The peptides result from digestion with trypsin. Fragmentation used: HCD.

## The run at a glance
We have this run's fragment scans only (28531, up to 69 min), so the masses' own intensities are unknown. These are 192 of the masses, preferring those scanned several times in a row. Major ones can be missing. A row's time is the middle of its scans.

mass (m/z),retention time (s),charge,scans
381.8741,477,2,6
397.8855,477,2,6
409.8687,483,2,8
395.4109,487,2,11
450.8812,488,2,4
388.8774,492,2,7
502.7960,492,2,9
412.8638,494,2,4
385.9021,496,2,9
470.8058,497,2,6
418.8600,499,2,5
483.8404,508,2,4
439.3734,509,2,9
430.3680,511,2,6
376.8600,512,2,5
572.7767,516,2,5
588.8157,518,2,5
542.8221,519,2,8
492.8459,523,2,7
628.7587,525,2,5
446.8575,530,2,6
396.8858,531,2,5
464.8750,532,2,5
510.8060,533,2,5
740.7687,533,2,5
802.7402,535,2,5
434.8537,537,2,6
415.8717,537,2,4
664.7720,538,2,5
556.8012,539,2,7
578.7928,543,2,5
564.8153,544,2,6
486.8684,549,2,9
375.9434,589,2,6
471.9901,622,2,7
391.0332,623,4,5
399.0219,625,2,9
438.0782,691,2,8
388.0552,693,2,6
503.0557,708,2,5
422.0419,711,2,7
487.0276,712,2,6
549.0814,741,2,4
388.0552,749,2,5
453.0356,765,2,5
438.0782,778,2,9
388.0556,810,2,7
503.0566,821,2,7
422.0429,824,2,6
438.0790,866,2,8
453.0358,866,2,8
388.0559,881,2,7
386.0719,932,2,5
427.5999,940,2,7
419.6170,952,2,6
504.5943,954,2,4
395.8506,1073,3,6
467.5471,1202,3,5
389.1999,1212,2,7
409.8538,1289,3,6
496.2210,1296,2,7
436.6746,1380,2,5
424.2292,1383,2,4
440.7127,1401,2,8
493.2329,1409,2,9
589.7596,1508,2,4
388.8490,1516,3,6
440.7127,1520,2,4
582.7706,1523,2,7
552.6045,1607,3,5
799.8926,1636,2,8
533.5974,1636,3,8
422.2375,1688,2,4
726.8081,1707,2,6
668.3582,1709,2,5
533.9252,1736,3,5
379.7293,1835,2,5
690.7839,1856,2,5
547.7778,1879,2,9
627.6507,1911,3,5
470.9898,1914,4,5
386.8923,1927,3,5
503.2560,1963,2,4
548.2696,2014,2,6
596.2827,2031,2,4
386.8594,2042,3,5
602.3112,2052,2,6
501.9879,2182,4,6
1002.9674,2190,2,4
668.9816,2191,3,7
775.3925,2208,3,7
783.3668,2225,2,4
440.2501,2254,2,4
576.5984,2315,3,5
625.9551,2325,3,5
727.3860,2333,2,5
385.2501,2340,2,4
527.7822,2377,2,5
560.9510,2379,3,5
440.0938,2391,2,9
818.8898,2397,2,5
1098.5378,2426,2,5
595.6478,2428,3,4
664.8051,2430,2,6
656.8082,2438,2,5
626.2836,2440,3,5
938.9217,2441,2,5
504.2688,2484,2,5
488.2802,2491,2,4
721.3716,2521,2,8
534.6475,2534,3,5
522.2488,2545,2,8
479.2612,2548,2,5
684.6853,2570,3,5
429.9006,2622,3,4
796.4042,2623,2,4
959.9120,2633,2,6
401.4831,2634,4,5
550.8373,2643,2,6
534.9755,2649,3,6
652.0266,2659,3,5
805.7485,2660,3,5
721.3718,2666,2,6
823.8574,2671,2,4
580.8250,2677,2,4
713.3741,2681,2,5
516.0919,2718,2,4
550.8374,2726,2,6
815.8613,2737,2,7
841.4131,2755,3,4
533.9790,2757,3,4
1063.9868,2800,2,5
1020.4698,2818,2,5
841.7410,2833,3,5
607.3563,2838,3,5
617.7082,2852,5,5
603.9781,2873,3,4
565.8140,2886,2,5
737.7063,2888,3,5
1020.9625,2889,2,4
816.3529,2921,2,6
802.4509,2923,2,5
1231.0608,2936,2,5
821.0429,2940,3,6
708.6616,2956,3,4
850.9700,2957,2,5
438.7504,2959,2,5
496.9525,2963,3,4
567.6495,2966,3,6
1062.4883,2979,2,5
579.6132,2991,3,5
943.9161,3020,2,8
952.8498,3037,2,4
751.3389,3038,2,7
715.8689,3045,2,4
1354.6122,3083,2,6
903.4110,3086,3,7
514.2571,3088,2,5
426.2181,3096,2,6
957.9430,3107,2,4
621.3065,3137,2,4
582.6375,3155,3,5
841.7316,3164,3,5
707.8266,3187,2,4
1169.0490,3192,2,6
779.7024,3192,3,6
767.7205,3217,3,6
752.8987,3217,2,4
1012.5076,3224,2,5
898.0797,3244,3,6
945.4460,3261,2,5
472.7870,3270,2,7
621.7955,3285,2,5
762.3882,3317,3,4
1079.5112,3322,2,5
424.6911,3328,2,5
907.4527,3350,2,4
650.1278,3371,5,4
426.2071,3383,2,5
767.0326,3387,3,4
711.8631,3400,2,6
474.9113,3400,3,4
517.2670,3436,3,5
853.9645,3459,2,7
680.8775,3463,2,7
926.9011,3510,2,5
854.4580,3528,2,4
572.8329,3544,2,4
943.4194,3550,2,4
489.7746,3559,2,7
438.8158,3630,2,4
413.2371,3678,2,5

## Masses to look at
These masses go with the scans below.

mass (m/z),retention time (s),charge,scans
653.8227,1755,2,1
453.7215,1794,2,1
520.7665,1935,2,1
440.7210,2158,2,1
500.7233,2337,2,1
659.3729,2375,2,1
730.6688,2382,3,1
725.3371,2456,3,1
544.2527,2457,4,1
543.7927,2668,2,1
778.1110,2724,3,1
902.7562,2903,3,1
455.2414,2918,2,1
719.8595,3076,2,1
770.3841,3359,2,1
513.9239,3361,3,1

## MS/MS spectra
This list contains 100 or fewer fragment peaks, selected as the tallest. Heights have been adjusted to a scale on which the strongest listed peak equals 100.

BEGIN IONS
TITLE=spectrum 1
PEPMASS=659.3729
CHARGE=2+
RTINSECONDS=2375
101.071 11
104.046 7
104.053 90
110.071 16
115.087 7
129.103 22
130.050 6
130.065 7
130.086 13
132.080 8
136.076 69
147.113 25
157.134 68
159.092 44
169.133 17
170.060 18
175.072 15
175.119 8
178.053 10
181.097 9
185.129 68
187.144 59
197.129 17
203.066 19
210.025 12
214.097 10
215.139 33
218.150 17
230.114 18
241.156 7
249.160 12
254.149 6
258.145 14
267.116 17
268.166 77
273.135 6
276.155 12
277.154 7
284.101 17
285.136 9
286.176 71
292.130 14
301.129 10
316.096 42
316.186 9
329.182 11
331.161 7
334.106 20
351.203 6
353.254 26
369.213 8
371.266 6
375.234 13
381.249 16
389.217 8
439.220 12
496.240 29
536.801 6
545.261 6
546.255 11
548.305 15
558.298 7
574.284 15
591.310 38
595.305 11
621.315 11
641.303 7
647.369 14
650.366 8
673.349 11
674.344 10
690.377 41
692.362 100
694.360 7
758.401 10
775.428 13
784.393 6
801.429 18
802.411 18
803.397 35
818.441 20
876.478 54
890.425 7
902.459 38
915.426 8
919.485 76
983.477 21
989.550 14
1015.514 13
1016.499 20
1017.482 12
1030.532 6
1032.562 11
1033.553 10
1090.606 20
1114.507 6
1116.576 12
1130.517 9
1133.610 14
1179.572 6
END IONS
Leading candidate: ALTITQVSER(cit)AK
ID confidence: fairly high
Identified fragments:
101.071,immonium Q
129.103,y1-H2O
130.086,y1-NH3
147.113,y1
157.134,a2
185.129,b2
218.150,y2
268.166,b3-H2O
286.176,b3
316.186,TIT internal
329.182,TQV internal
375.234,y3
381.249,b4-H2O
574.284,y5-NH3
591.310,y5
650.366,parent-H2O^2
673.349,y6-NH3
690.377,y6
818.441,y7
902.459,y8-NH3
919.485,y8
1032.562,y9
1133.610,y10

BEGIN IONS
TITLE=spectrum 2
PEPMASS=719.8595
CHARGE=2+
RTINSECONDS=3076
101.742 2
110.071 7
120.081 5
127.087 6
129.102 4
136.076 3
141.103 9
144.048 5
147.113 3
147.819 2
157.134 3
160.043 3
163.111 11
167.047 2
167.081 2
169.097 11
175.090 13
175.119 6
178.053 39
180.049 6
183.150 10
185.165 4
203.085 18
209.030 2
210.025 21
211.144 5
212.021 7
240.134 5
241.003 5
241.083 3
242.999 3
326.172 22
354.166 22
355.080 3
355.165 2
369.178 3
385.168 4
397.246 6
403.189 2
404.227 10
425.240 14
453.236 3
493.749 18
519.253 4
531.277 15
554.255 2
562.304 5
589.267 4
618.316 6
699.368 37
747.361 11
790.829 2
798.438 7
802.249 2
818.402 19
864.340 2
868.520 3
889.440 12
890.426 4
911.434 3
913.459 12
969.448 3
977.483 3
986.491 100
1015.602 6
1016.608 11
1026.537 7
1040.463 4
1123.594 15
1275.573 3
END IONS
Leading candidate: (pyro)-QELVPAAEVDQTR
ID confidence: high
Identified fragments:
175.119,y1
240.134,PAA internal
241.083,b2
326.172,a3
354.166,b3
369.178,PAAE internal
404.227,y3
425.240,a4
453.236,b4
493.749,y9^2
519.253,y4
618.316,y5
747.361,y6
818.402,y7
889.440,y8
986.491,y9

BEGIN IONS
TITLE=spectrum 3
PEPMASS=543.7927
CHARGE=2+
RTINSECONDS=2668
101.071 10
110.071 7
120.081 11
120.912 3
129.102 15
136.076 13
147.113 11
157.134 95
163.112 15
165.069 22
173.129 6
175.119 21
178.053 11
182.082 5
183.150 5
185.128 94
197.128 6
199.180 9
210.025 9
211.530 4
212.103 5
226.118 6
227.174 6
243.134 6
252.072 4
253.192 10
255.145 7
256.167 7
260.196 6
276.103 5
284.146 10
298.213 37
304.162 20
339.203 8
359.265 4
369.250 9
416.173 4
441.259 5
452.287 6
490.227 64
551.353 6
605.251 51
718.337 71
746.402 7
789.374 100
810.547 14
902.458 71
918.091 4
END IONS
Leading candidate: ALLALDGEER
ID confidence: high
Identified fragments:
157.134,a2
175.119,y1
185.128,b2
199.180,LL-CO internal
227.174,LL internal
298.213,b3
304.162,y2
369.250,b4
490.227,y4
605.251,y5
718.337,y6
789.374,y7
902.458,y8

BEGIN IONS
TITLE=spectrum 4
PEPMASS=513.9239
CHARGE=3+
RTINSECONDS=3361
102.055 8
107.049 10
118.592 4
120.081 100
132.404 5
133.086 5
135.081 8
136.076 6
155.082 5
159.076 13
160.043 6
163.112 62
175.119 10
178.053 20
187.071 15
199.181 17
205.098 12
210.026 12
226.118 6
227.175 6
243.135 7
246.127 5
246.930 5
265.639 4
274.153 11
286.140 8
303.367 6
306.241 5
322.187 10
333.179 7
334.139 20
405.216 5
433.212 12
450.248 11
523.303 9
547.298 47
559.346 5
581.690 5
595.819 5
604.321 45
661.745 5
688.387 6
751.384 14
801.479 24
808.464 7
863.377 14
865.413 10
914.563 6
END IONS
Leading candidate: FGEVLENFGPQFR
ID confidence: high
Identified fragments:
102.055,immonium E
120.081,immonium F
155.082,GP internal
159.076,GE-CO internal
175.119,y1
187.071,GE internal
205.098,b2
226.118,PQ internal
243.135,LE internal
265.639,y4-NH3^2
274.153,y4^2
286.140,GEV internal
322.187,y2
334.139,b3
405.216,a4
433.212,b4
450.248,y3
547.298,y4
604.321,y5
751.384,y6

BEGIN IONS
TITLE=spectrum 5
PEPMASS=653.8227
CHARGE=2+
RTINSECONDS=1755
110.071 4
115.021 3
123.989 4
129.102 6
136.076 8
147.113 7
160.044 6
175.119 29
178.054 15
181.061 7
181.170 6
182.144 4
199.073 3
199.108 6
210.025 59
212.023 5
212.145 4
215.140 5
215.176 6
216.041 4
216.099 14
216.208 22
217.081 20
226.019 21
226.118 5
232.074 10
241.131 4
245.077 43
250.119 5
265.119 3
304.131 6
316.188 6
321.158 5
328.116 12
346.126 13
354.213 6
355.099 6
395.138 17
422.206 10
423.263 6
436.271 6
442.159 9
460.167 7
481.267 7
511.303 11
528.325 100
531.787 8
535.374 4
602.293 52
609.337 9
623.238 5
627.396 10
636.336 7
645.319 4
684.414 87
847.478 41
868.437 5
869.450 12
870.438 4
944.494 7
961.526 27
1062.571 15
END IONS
Leading candidate: DETNYGVPQKR
ID confidence: high
Identified fragments:
136.076,immonium Y
175.119,y1
216.099,TN internal
217.081,a2
226.118,PQ internal
245.077,b2
328.116,b3-H2O
346.126,b3
354.213,PQK internal
442.159,b4-H2O
460.167,b4
481.267,y8^2
511.303,y4-NH3
528.325,y4
531.787,y9^2
623.238,b5
627.396,y5
645.319,parent-NH3^2
684.414,y6
847.478,y7
944.494,y8-NH3
961.526,y8
1062.571,y9

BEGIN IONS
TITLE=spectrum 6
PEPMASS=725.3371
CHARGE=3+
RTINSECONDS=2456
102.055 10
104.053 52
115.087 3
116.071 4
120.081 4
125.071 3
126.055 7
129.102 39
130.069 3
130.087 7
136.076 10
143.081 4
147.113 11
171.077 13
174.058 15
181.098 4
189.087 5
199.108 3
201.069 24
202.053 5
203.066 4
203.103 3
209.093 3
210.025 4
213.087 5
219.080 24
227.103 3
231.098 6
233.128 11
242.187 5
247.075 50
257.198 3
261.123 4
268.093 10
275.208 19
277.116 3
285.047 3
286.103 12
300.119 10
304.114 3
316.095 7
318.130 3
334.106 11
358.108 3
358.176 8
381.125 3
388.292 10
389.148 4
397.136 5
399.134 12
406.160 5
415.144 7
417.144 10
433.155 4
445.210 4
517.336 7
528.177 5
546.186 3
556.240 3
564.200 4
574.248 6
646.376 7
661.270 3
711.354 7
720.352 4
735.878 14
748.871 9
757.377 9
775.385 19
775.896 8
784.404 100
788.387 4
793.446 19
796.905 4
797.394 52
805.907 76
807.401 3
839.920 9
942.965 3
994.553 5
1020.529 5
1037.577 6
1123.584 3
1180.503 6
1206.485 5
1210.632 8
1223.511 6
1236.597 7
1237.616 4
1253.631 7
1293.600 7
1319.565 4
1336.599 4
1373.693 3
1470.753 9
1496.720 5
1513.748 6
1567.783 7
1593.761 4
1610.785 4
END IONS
Leading candidate: MDSTEPPYSESR(cit)FEEIKK
ID confidence: fairly high
Identified fragments:
102.055,immonium E
104.053,immonium M
120.081,immonium F
129.102,y1-H2O
130.087,y1-NH3
136.076,immonium Y
147.113,y1
171.077,ST-H2O internal
189.087,ST internal
199.108,EP-CO internal
203.066,DS internal
203.103,TE-CO internal
209.093,EP-H2O internal
213.087,TE-H2O internal
219.080,a2
227.103,EP internal
231.098,TE internal
233.128,PY-CO internal
242.187,IK internal
247.075,b2
257.198,y2-H2O
261.123,PY internal
275.208,y2
277.116,FE internal
286.103,DST-H2O internal
300.119,STE-H2O internal
304.114,DST internal
316.095,b3-H2O
318.130,STE internal
334.106,b3
358.176,PPY internal
388.292,y3
406.160,FEE internal
417.144,b4-H2O
433.155,DSTE internal
445.210,PPYS internal
517.336,y4
546.186,b5-H2O
564.200,b5
574.248,PPYSE internal
646.376,y5
748.871,y12-NH3^2
757.377,y12^2
793.446,y6
796.905,y13-H2O^2
797.394,y13-NH3^2
805.907,y13^2
1020.529,y8-NH3
1037.577,y8
1236.597,y10-NH3
1253.631,y10
1496.720,y12-NH3
1513.748,y12
1593.761,y13-NH3
1610.785,y13

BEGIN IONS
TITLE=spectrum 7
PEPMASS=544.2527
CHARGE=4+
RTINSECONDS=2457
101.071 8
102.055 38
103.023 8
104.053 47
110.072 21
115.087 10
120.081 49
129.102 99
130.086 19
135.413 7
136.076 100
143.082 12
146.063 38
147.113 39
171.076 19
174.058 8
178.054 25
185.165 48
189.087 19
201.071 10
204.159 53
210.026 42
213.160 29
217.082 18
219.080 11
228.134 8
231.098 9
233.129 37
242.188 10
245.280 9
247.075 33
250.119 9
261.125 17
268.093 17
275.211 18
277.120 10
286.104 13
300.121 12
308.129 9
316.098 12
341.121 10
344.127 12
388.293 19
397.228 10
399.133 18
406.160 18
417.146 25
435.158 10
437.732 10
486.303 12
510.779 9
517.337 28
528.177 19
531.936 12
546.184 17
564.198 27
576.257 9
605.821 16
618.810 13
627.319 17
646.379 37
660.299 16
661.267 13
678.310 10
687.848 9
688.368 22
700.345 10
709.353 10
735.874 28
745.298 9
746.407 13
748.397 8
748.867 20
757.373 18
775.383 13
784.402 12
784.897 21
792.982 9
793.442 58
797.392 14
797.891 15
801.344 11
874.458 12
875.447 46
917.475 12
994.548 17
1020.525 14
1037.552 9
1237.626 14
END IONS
Same neutral mass as scan 6, in a different charge state and at about the same time. The peaks in common include scan 6's b5, y1, y2, y3, y4, y5, y6 and y12^2.
Leading candidate: MDSTEPPYSESR(cit)FEEIKK
ID confidence: fairly high
Identified fragments:
102.055,immonium E
104.053,immonium M
120.081,immonium F
129.102,y1-H2O
130.086,y1-NH3
136.076,immonium Y
147.113,y1
219.080,a2
247.075,b2
275.211,y2
316.098,b3-H2O
388.293,y3
397.228,y6^2
406.160,FEE internal
417.146,b4-H2O
435.158,b4
510.779,y8-NH3^2
517.337,y4
546.184,b5-H2O
564.198,b5
618.810,y10-NH3^2
627.319,y10^2
646.379,y5
700.345,y11-NH3^2
748.867,y12-NH3^2
757.373,y12^2
793.442,y6
797.392,y13-NH3^2
797.891,y13-NH3^2 iso1
1020.525,y8-NH3
1037.552,y8

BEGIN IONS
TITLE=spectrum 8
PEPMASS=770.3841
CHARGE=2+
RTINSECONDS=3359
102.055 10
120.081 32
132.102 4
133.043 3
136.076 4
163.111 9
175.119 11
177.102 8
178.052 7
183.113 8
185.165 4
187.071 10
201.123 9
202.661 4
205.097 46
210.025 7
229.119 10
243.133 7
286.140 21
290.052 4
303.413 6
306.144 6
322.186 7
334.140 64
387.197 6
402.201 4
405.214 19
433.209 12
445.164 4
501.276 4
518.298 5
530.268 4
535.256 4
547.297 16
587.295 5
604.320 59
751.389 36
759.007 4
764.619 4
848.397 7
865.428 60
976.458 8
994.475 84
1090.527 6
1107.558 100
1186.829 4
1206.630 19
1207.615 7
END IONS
Same neutral mass as scan 4, at another charge and at about the same time. Shared peaks include that scan's b2, b3, b4, y1, y2, y4, y5 and y6.
Leading candidate: FGEVLENFGPQFR
ID confidence: high
Identified fragments:
102.055,immonium E
120.081,immonium F
175.119,y1
177.102,a2
187.071,GE internal
201.123,EV-CO internal
205.097,b2
229.119,EV internal
243.133,LE internal
286.140,GEV internal
306.144,a3
322.186,y2
334.140,b3
405.214,a4
433.209,b4
530.268,y4-NH3
547.297,y4
587.295,y5-NH3
604.320,y5
751.389,y6
848.397,y7-NH3
865.428,y7
994.475,y8
1090.527,b10
1107.558,y9
1206.630,y10

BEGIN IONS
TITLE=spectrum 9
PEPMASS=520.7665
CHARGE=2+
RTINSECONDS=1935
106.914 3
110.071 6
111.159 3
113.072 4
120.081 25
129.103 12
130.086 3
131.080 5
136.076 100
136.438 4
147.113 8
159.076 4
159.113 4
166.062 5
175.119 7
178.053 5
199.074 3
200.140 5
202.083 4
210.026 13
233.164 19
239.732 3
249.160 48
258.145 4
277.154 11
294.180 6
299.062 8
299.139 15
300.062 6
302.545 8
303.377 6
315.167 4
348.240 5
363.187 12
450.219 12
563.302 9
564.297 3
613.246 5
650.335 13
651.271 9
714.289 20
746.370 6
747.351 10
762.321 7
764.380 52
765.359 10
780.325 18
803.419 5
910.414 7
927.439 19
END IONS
Leading candidate: LYNSLSSEK
ID confidence: high
Identified fragments:
129.103,y1-H2O
130.086,y1-NH3
136.076,immonium Y
147.113,y1
202.083,NS internal
249.160,a2
258.145,y2-H2O
277.154,b2
315.167,NSL internal
363.187,y3
450.219,y4
563.302,y5
650.335,y6
746.370,y7-H2O
747.351,y7-NH3
764.380,y7
910.414,y8-NH3
927.439,y8

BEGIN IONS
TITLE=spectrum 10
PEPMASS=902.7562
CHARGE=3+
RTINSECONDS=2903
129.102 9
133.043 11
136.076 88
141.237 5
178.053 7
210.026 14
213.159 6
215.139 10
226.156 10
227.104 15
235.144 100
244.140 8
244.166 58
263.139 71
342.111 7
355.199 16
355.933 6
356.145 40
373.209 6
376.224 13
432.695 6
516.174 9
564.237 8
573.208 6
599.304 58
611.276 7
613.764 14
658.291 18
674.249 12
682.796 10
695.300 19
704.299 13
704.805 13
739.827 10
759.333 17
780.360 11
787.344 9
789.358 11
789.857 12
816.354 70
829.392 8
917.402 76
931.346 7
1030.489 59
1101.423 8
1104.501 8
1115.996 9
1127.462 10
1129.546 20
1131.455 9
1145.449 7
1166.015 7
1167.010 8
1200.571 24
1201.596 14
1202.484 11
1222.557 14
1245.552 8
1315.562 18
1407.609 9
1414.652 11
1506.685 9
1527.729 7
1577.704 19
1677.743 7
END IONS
Leading candidate: YVLTC(cam)C(cam)GLHSDTVAVLTGC(cam)PEEPK
ID confidence: high
Identified fragments:
129.102,y1-H2O
133.043,immonium C(cam)
136.076,immonium Y
213.159,VL internal
215.139,LT internal
226.156,y2-H2O
227.104,PE internal
235.144,a2
244.166,y2
263.139,b2
355.199,y3-H2O
356.145,PEE internal
373.209,y3
376.224,b3
516.174,C(cam)PEE internal
599.304,y5
695.300,b12-H2O^2
704.299,b12^2
704.805,b12^2 iso1
759.333,y6
780.360,b14-H2O^2
789.358,b14^2
789.857,b14^2 iso1
816.354,y7
917.402,y8
1030.489,y9
1104.501,b9
1129.546,y10
1166.015,y21^2
1222.557,y22^2
1407.609,b12
1506.685,b13
1577.704,b14

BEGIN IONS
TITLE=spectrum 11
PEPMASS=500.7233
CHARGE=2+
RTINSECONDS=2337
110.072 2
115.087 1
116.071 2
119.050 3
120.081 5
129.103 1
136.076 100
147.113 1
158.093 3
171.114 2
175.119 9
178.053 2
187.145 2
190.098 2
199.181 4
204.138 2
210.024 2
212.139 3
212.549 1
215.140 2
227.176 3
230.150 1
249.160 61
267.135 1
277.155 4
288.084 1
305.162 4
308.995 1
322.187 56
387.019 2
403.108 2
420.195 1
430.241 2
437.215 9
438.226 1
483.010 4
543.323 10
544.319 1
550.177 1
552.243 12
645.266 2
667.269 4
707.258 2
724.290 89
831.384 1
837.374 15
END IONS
Leading candidate: YIGDDDFR
ID confidence: high
Identified fragments:
120.081,immonium F
136.076,immonium Y
158.093,y1-NH3
171.114,IG internal
175.119,y1
249.160,a2
277.155,b2
288.084,GDD internal
305.162,y2-NH3
322.187,y2
403.108,GDDD internal
437.215,y3
552.243,y4
667.269,y5
707.258,y6-NH3
724.290,y6
837.374,y7

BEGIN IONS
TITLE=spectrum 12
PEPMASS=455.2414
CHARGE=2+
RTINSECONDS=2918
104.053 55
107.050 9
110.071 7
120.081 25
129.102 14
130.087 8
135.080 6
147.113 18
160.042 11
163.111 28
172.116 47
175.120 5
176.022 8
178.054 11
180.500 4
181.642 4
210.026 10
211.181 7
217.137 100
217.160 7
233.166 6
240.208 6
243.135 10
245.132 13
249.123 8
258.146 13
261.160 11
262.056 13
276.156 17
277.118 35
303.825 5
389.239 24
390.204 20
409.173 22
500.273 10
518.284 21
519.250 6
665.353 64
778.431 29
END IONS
Leading candidate: MLFELEK
ID confidence: high
Identified fragments:
104.053,immonium M
120.081,immonium F
129.102,y1-H2O
130.087,y1-NH3
147.113,y1
217.137,a2
233.166,LF-CO internal
243.135,EL internal
245.132,b2
249.123,FE-CO internal
258.146,y2-H2O
261.160,LF internal
276.156,y2
277.118,FE internal
389.239,y3
390.204,LFE internal
500.273,y4-H2O
518.284,y4
665.353,y5
778.431,y6

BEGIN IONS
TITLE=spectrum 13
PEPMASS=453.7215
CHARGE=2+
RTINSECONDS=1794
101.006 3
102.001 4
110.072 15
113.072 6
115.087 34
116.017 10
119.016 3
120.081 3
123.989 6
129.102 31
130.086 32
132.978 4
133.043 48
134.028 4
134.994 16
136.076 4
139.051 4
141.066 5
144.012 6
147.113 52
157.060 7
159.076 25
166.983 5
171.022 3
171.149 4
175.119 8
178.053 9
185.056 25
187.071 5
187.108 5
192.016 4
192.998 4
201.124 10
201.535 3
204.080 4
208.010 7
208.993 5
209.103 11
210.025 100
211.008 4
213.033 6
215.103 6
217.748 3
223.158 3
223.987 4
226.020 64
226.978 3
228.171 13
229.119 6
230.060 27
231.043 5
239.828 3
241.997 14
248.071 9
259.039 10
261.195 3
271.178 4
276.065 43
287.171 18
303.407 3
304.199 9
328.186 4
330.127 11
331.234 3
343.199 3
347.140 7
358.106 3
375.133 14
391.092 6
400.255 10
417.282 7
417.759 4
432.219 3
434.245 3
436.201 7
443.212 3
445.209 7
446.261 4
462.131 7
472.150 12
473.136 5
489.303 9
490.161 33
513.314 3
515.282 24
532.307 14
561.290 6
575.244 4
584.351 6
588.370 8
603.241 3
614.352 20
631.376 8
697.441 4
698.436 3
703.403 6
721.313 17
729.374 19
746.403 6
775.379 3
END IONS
Leading candidate: C(cam)DVDIR(cit)K
ID confidence: fairly high
Identified fragments:
129.102,y1-H2O
130.086,y1-NH3
133.043,a1
147.113,y1
248.071,a2
276.065,b2
287.171,y2-NH3
304.199,y2
328.186,VDI internal
330.127,DVD internal
347.140,a3
375.133,b3
400.255,y3-NH3
417.282,y3
443.212,DVDI internal
445.209,parent-NH3^2
472.150,b4-H2O
490.161,b4
515.282,y4-NH3
532.307,y4
603.241,b5
614.352,y5-NH3
631.376,y5
729.374,y6-NH3
746.403,y6

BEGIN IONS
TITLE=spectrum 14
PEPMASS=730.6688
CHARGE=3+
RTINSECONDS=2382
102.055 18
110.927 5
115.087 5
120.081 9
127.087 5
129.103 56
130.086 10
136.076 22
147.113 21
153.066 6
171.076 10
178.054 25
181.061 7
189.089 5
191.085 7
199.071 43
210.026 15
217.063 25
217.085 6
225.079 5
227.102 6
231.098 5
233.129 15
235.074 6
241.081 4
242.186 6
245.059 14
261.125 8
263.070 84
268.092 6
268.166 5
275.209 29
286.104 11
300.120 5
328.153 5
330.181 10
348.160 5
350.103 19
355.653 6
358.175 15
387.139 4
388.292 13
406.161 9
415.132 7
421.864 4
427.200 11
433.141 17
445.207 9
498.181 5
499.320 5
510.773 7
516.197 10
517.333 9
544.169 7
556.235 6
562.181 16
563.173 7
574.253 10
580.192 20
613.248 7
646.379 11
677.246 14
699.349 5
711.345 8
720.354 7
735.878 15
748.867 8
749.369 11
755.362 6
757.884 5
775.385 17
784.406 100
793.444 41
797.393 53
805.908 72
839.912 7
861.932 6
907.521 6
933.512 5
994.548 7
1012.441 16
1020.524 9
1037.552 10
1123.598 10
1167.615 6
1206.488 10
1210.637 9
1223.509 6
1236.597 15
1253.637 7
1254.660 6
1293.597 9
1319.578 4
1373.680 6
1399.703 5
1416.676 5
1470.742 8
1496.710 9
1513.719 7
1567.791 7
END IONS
Compared with scan 6, this peptide measures about 16.00 Da heavier. Shared peaks include scan 6's y1, y2, y3, y4, y5, y6, y10 and y13^2. Shifted by that mass: scan 6's b2 to 263.070, b3 to 350.103, b5 to 580.192.
Leading candidate: M(ox)DSTEPPYSESR(cit)FEEIKK
ID confidence: fairly high
Identified fragments:
102.055,immonium E
120.081,immonium F
129.103,y1-H2O
130.086,y1-NH3
136.076,immonium Y
147.113,y1
171.076,ST-H2O internal
189.089,ST internal
199.071,b2-CH4SO
227.102,EP internal
231.098,TE internal
233.129,PY-CO internal
235.074,a2
242.186,IK internal
245.059,b2-H2O
261.125,PY internal
263.070,b2
275.209,y2
286.104,b3-CH4SO
328.153,TEP internal
350.103,b3
358.175,PPY internal
388.292,y3
406.161,FEE internal
433.141,b4-H2O
445.207,PPYS internal
499.320,y4-H2O
510.773,y8-NH3^2
516.197,b5-CH4SO
517.333,y4
562.181,b5-H2O
574.253,PPYSE internal
580.192,b5
613.248,b6-CH4SO
646.379,y5
677.246,b6
748.867,y12-NH3^2
749.369,y12-NH3^2 iso1
793.444,y6
797.393,y13-NH3^2
805.908,y13^2
933.512,y7-NH3
1253.637,y10

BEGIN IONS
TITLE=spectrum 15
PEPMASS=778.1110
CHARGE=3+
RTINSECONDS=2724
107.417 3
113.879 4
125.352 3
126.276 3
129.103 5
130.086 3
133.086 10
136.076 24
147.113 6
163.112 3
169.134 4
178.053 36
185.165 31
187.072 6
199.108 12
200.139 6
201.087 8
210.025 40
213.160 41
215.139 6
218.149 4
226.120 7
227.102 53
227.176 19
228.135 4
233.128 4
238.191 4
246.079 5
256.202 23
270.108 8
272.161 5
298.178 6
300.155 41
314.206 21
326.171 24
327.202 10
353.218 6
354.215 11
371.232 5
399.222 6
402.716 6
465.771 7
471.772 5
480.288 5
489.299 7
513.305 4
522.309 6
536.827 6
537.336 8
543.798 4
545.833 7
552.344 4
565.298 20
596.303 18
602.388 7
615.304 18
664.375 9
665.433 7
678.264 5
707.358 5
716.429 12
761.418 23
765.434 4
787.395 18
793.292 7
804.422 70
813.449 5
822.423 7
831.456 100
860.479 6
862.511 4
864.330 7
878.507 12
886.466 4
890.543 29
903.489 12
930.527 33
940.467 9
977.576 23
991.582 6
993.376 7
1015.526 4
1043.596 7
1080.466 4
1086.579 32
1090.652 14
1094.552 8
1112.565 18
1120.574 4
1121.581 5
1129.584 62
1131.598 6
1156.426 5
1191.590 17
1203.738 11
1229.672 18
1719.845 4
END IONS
Leading candidate: VLTPQKPVNLLPEVPSQ(deam)TSRK
ID confidence: low
Not ruled out: VLTPQKPVNLLPEVPSQTSR(cit)K - low
These differ only in where the modification sits.
Identified fragments for the first candidate:
129.103,y1-H2O
130.086,y1-NH3
147.113,y1
185.165,a2
213.160,b2
314.206,b3
326.171,PEV internal
327.202,VNL internal
354.215,PQK internal
402.716,y7^2
480.288,b9-H2O^2
489.299,b9^2
536.827,b10-H2O^2
537.336,PVNLL internal
545.833,b10^2
565.298,y10^2
602.388,b11^2
664.375,PQKPVN internal
707.358,y6
787.395,y7-NH3
804.422,y7
886.466,y8-NH3
903.489,y8
977.576,b9
1015.526,y9-NH3
1090.652,b10
1112.565,y10-NH3
1129.584,y10
1203.738,b11

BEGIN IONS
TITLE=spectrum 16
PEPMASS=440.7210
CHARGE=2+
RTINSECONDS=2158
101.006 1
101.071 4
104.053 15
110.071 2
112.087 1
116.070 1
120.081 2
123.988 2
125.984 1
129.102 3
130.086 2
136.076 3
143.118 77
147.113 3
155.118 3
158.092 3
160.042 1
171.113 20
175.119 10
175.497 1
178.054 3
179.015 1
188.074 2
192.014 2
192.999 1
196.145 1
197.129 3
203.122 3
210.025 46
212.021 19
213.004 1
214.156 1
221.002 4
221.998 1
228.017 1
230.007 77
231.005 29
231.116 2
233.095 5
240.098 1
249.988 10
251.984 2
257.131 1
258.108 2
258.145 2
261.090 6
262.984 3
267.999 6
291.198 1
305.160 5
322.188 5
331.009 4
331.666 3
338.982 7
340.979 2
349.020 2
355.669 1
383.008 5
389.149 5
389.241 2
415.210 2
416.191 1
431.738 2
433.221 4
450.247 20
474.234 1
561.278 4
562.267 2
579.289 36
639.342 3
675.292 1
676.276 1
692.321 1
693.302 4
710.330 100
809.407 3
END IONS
Leading candidate: AVMEQFR
ID confidence: high
Identified fragments:
101.071,immonium Q
104.053,immonium M
112.087,immonium R-NH3
120.081,immonium F
143.118,a2
158.092,y1-NH3
171.113,b2
175.119,y1
203.122,VM-CO internal
231.116,VM internal
233.095,ME-CO internal
240.098,EQ-H2O internal
258.108,EQ internal
261.090,ME internal
305.160,y2-NH3
322.188,y2
355.669,y5^2
389.149,MEQ internal
433.221,y3-NH3
450.247,y3
561.278,y4-H2O
562.267,y4-NH3
579.289,y4
692.321,y5-H2O
693.302,y5-NH3
710.330,y5

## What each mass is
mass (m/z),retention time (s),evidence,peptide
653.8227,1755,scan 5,DETNYGVPQKR
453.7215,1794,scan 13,C(cam)DVDIR(cit)K
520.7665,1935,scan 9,LYNSLSSEK
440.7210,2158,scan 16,AVMEQFR
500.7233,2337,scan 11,YIGDDDFR
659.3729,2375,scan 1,ALTITQVSER(cit)AK
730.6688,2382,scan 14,M(ox)DSTEPPYSESR(cit)FEEIKK
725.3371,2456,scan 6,MDSTEPPYSESR(cit)FEEIKK
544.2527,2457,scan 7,MDSTEPPYSESR(cit)FEEIKK
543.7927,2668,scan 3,ALLALDGEER
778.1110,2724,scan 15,VLTPQKPVNLLPEVPSQ(deam)TSRK (site uncertain)
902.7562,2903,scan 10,YVLTC(cam)C(cam)GLHSDTVAVLTGC(cam)PEEPK
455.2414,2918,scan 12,MLFELEK
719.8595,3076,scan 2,(pyro)-QELVPAAEVDQTR
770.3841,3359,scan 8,FGEVLENFGPQFR
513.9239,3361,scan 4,FGEVLENFGPQFR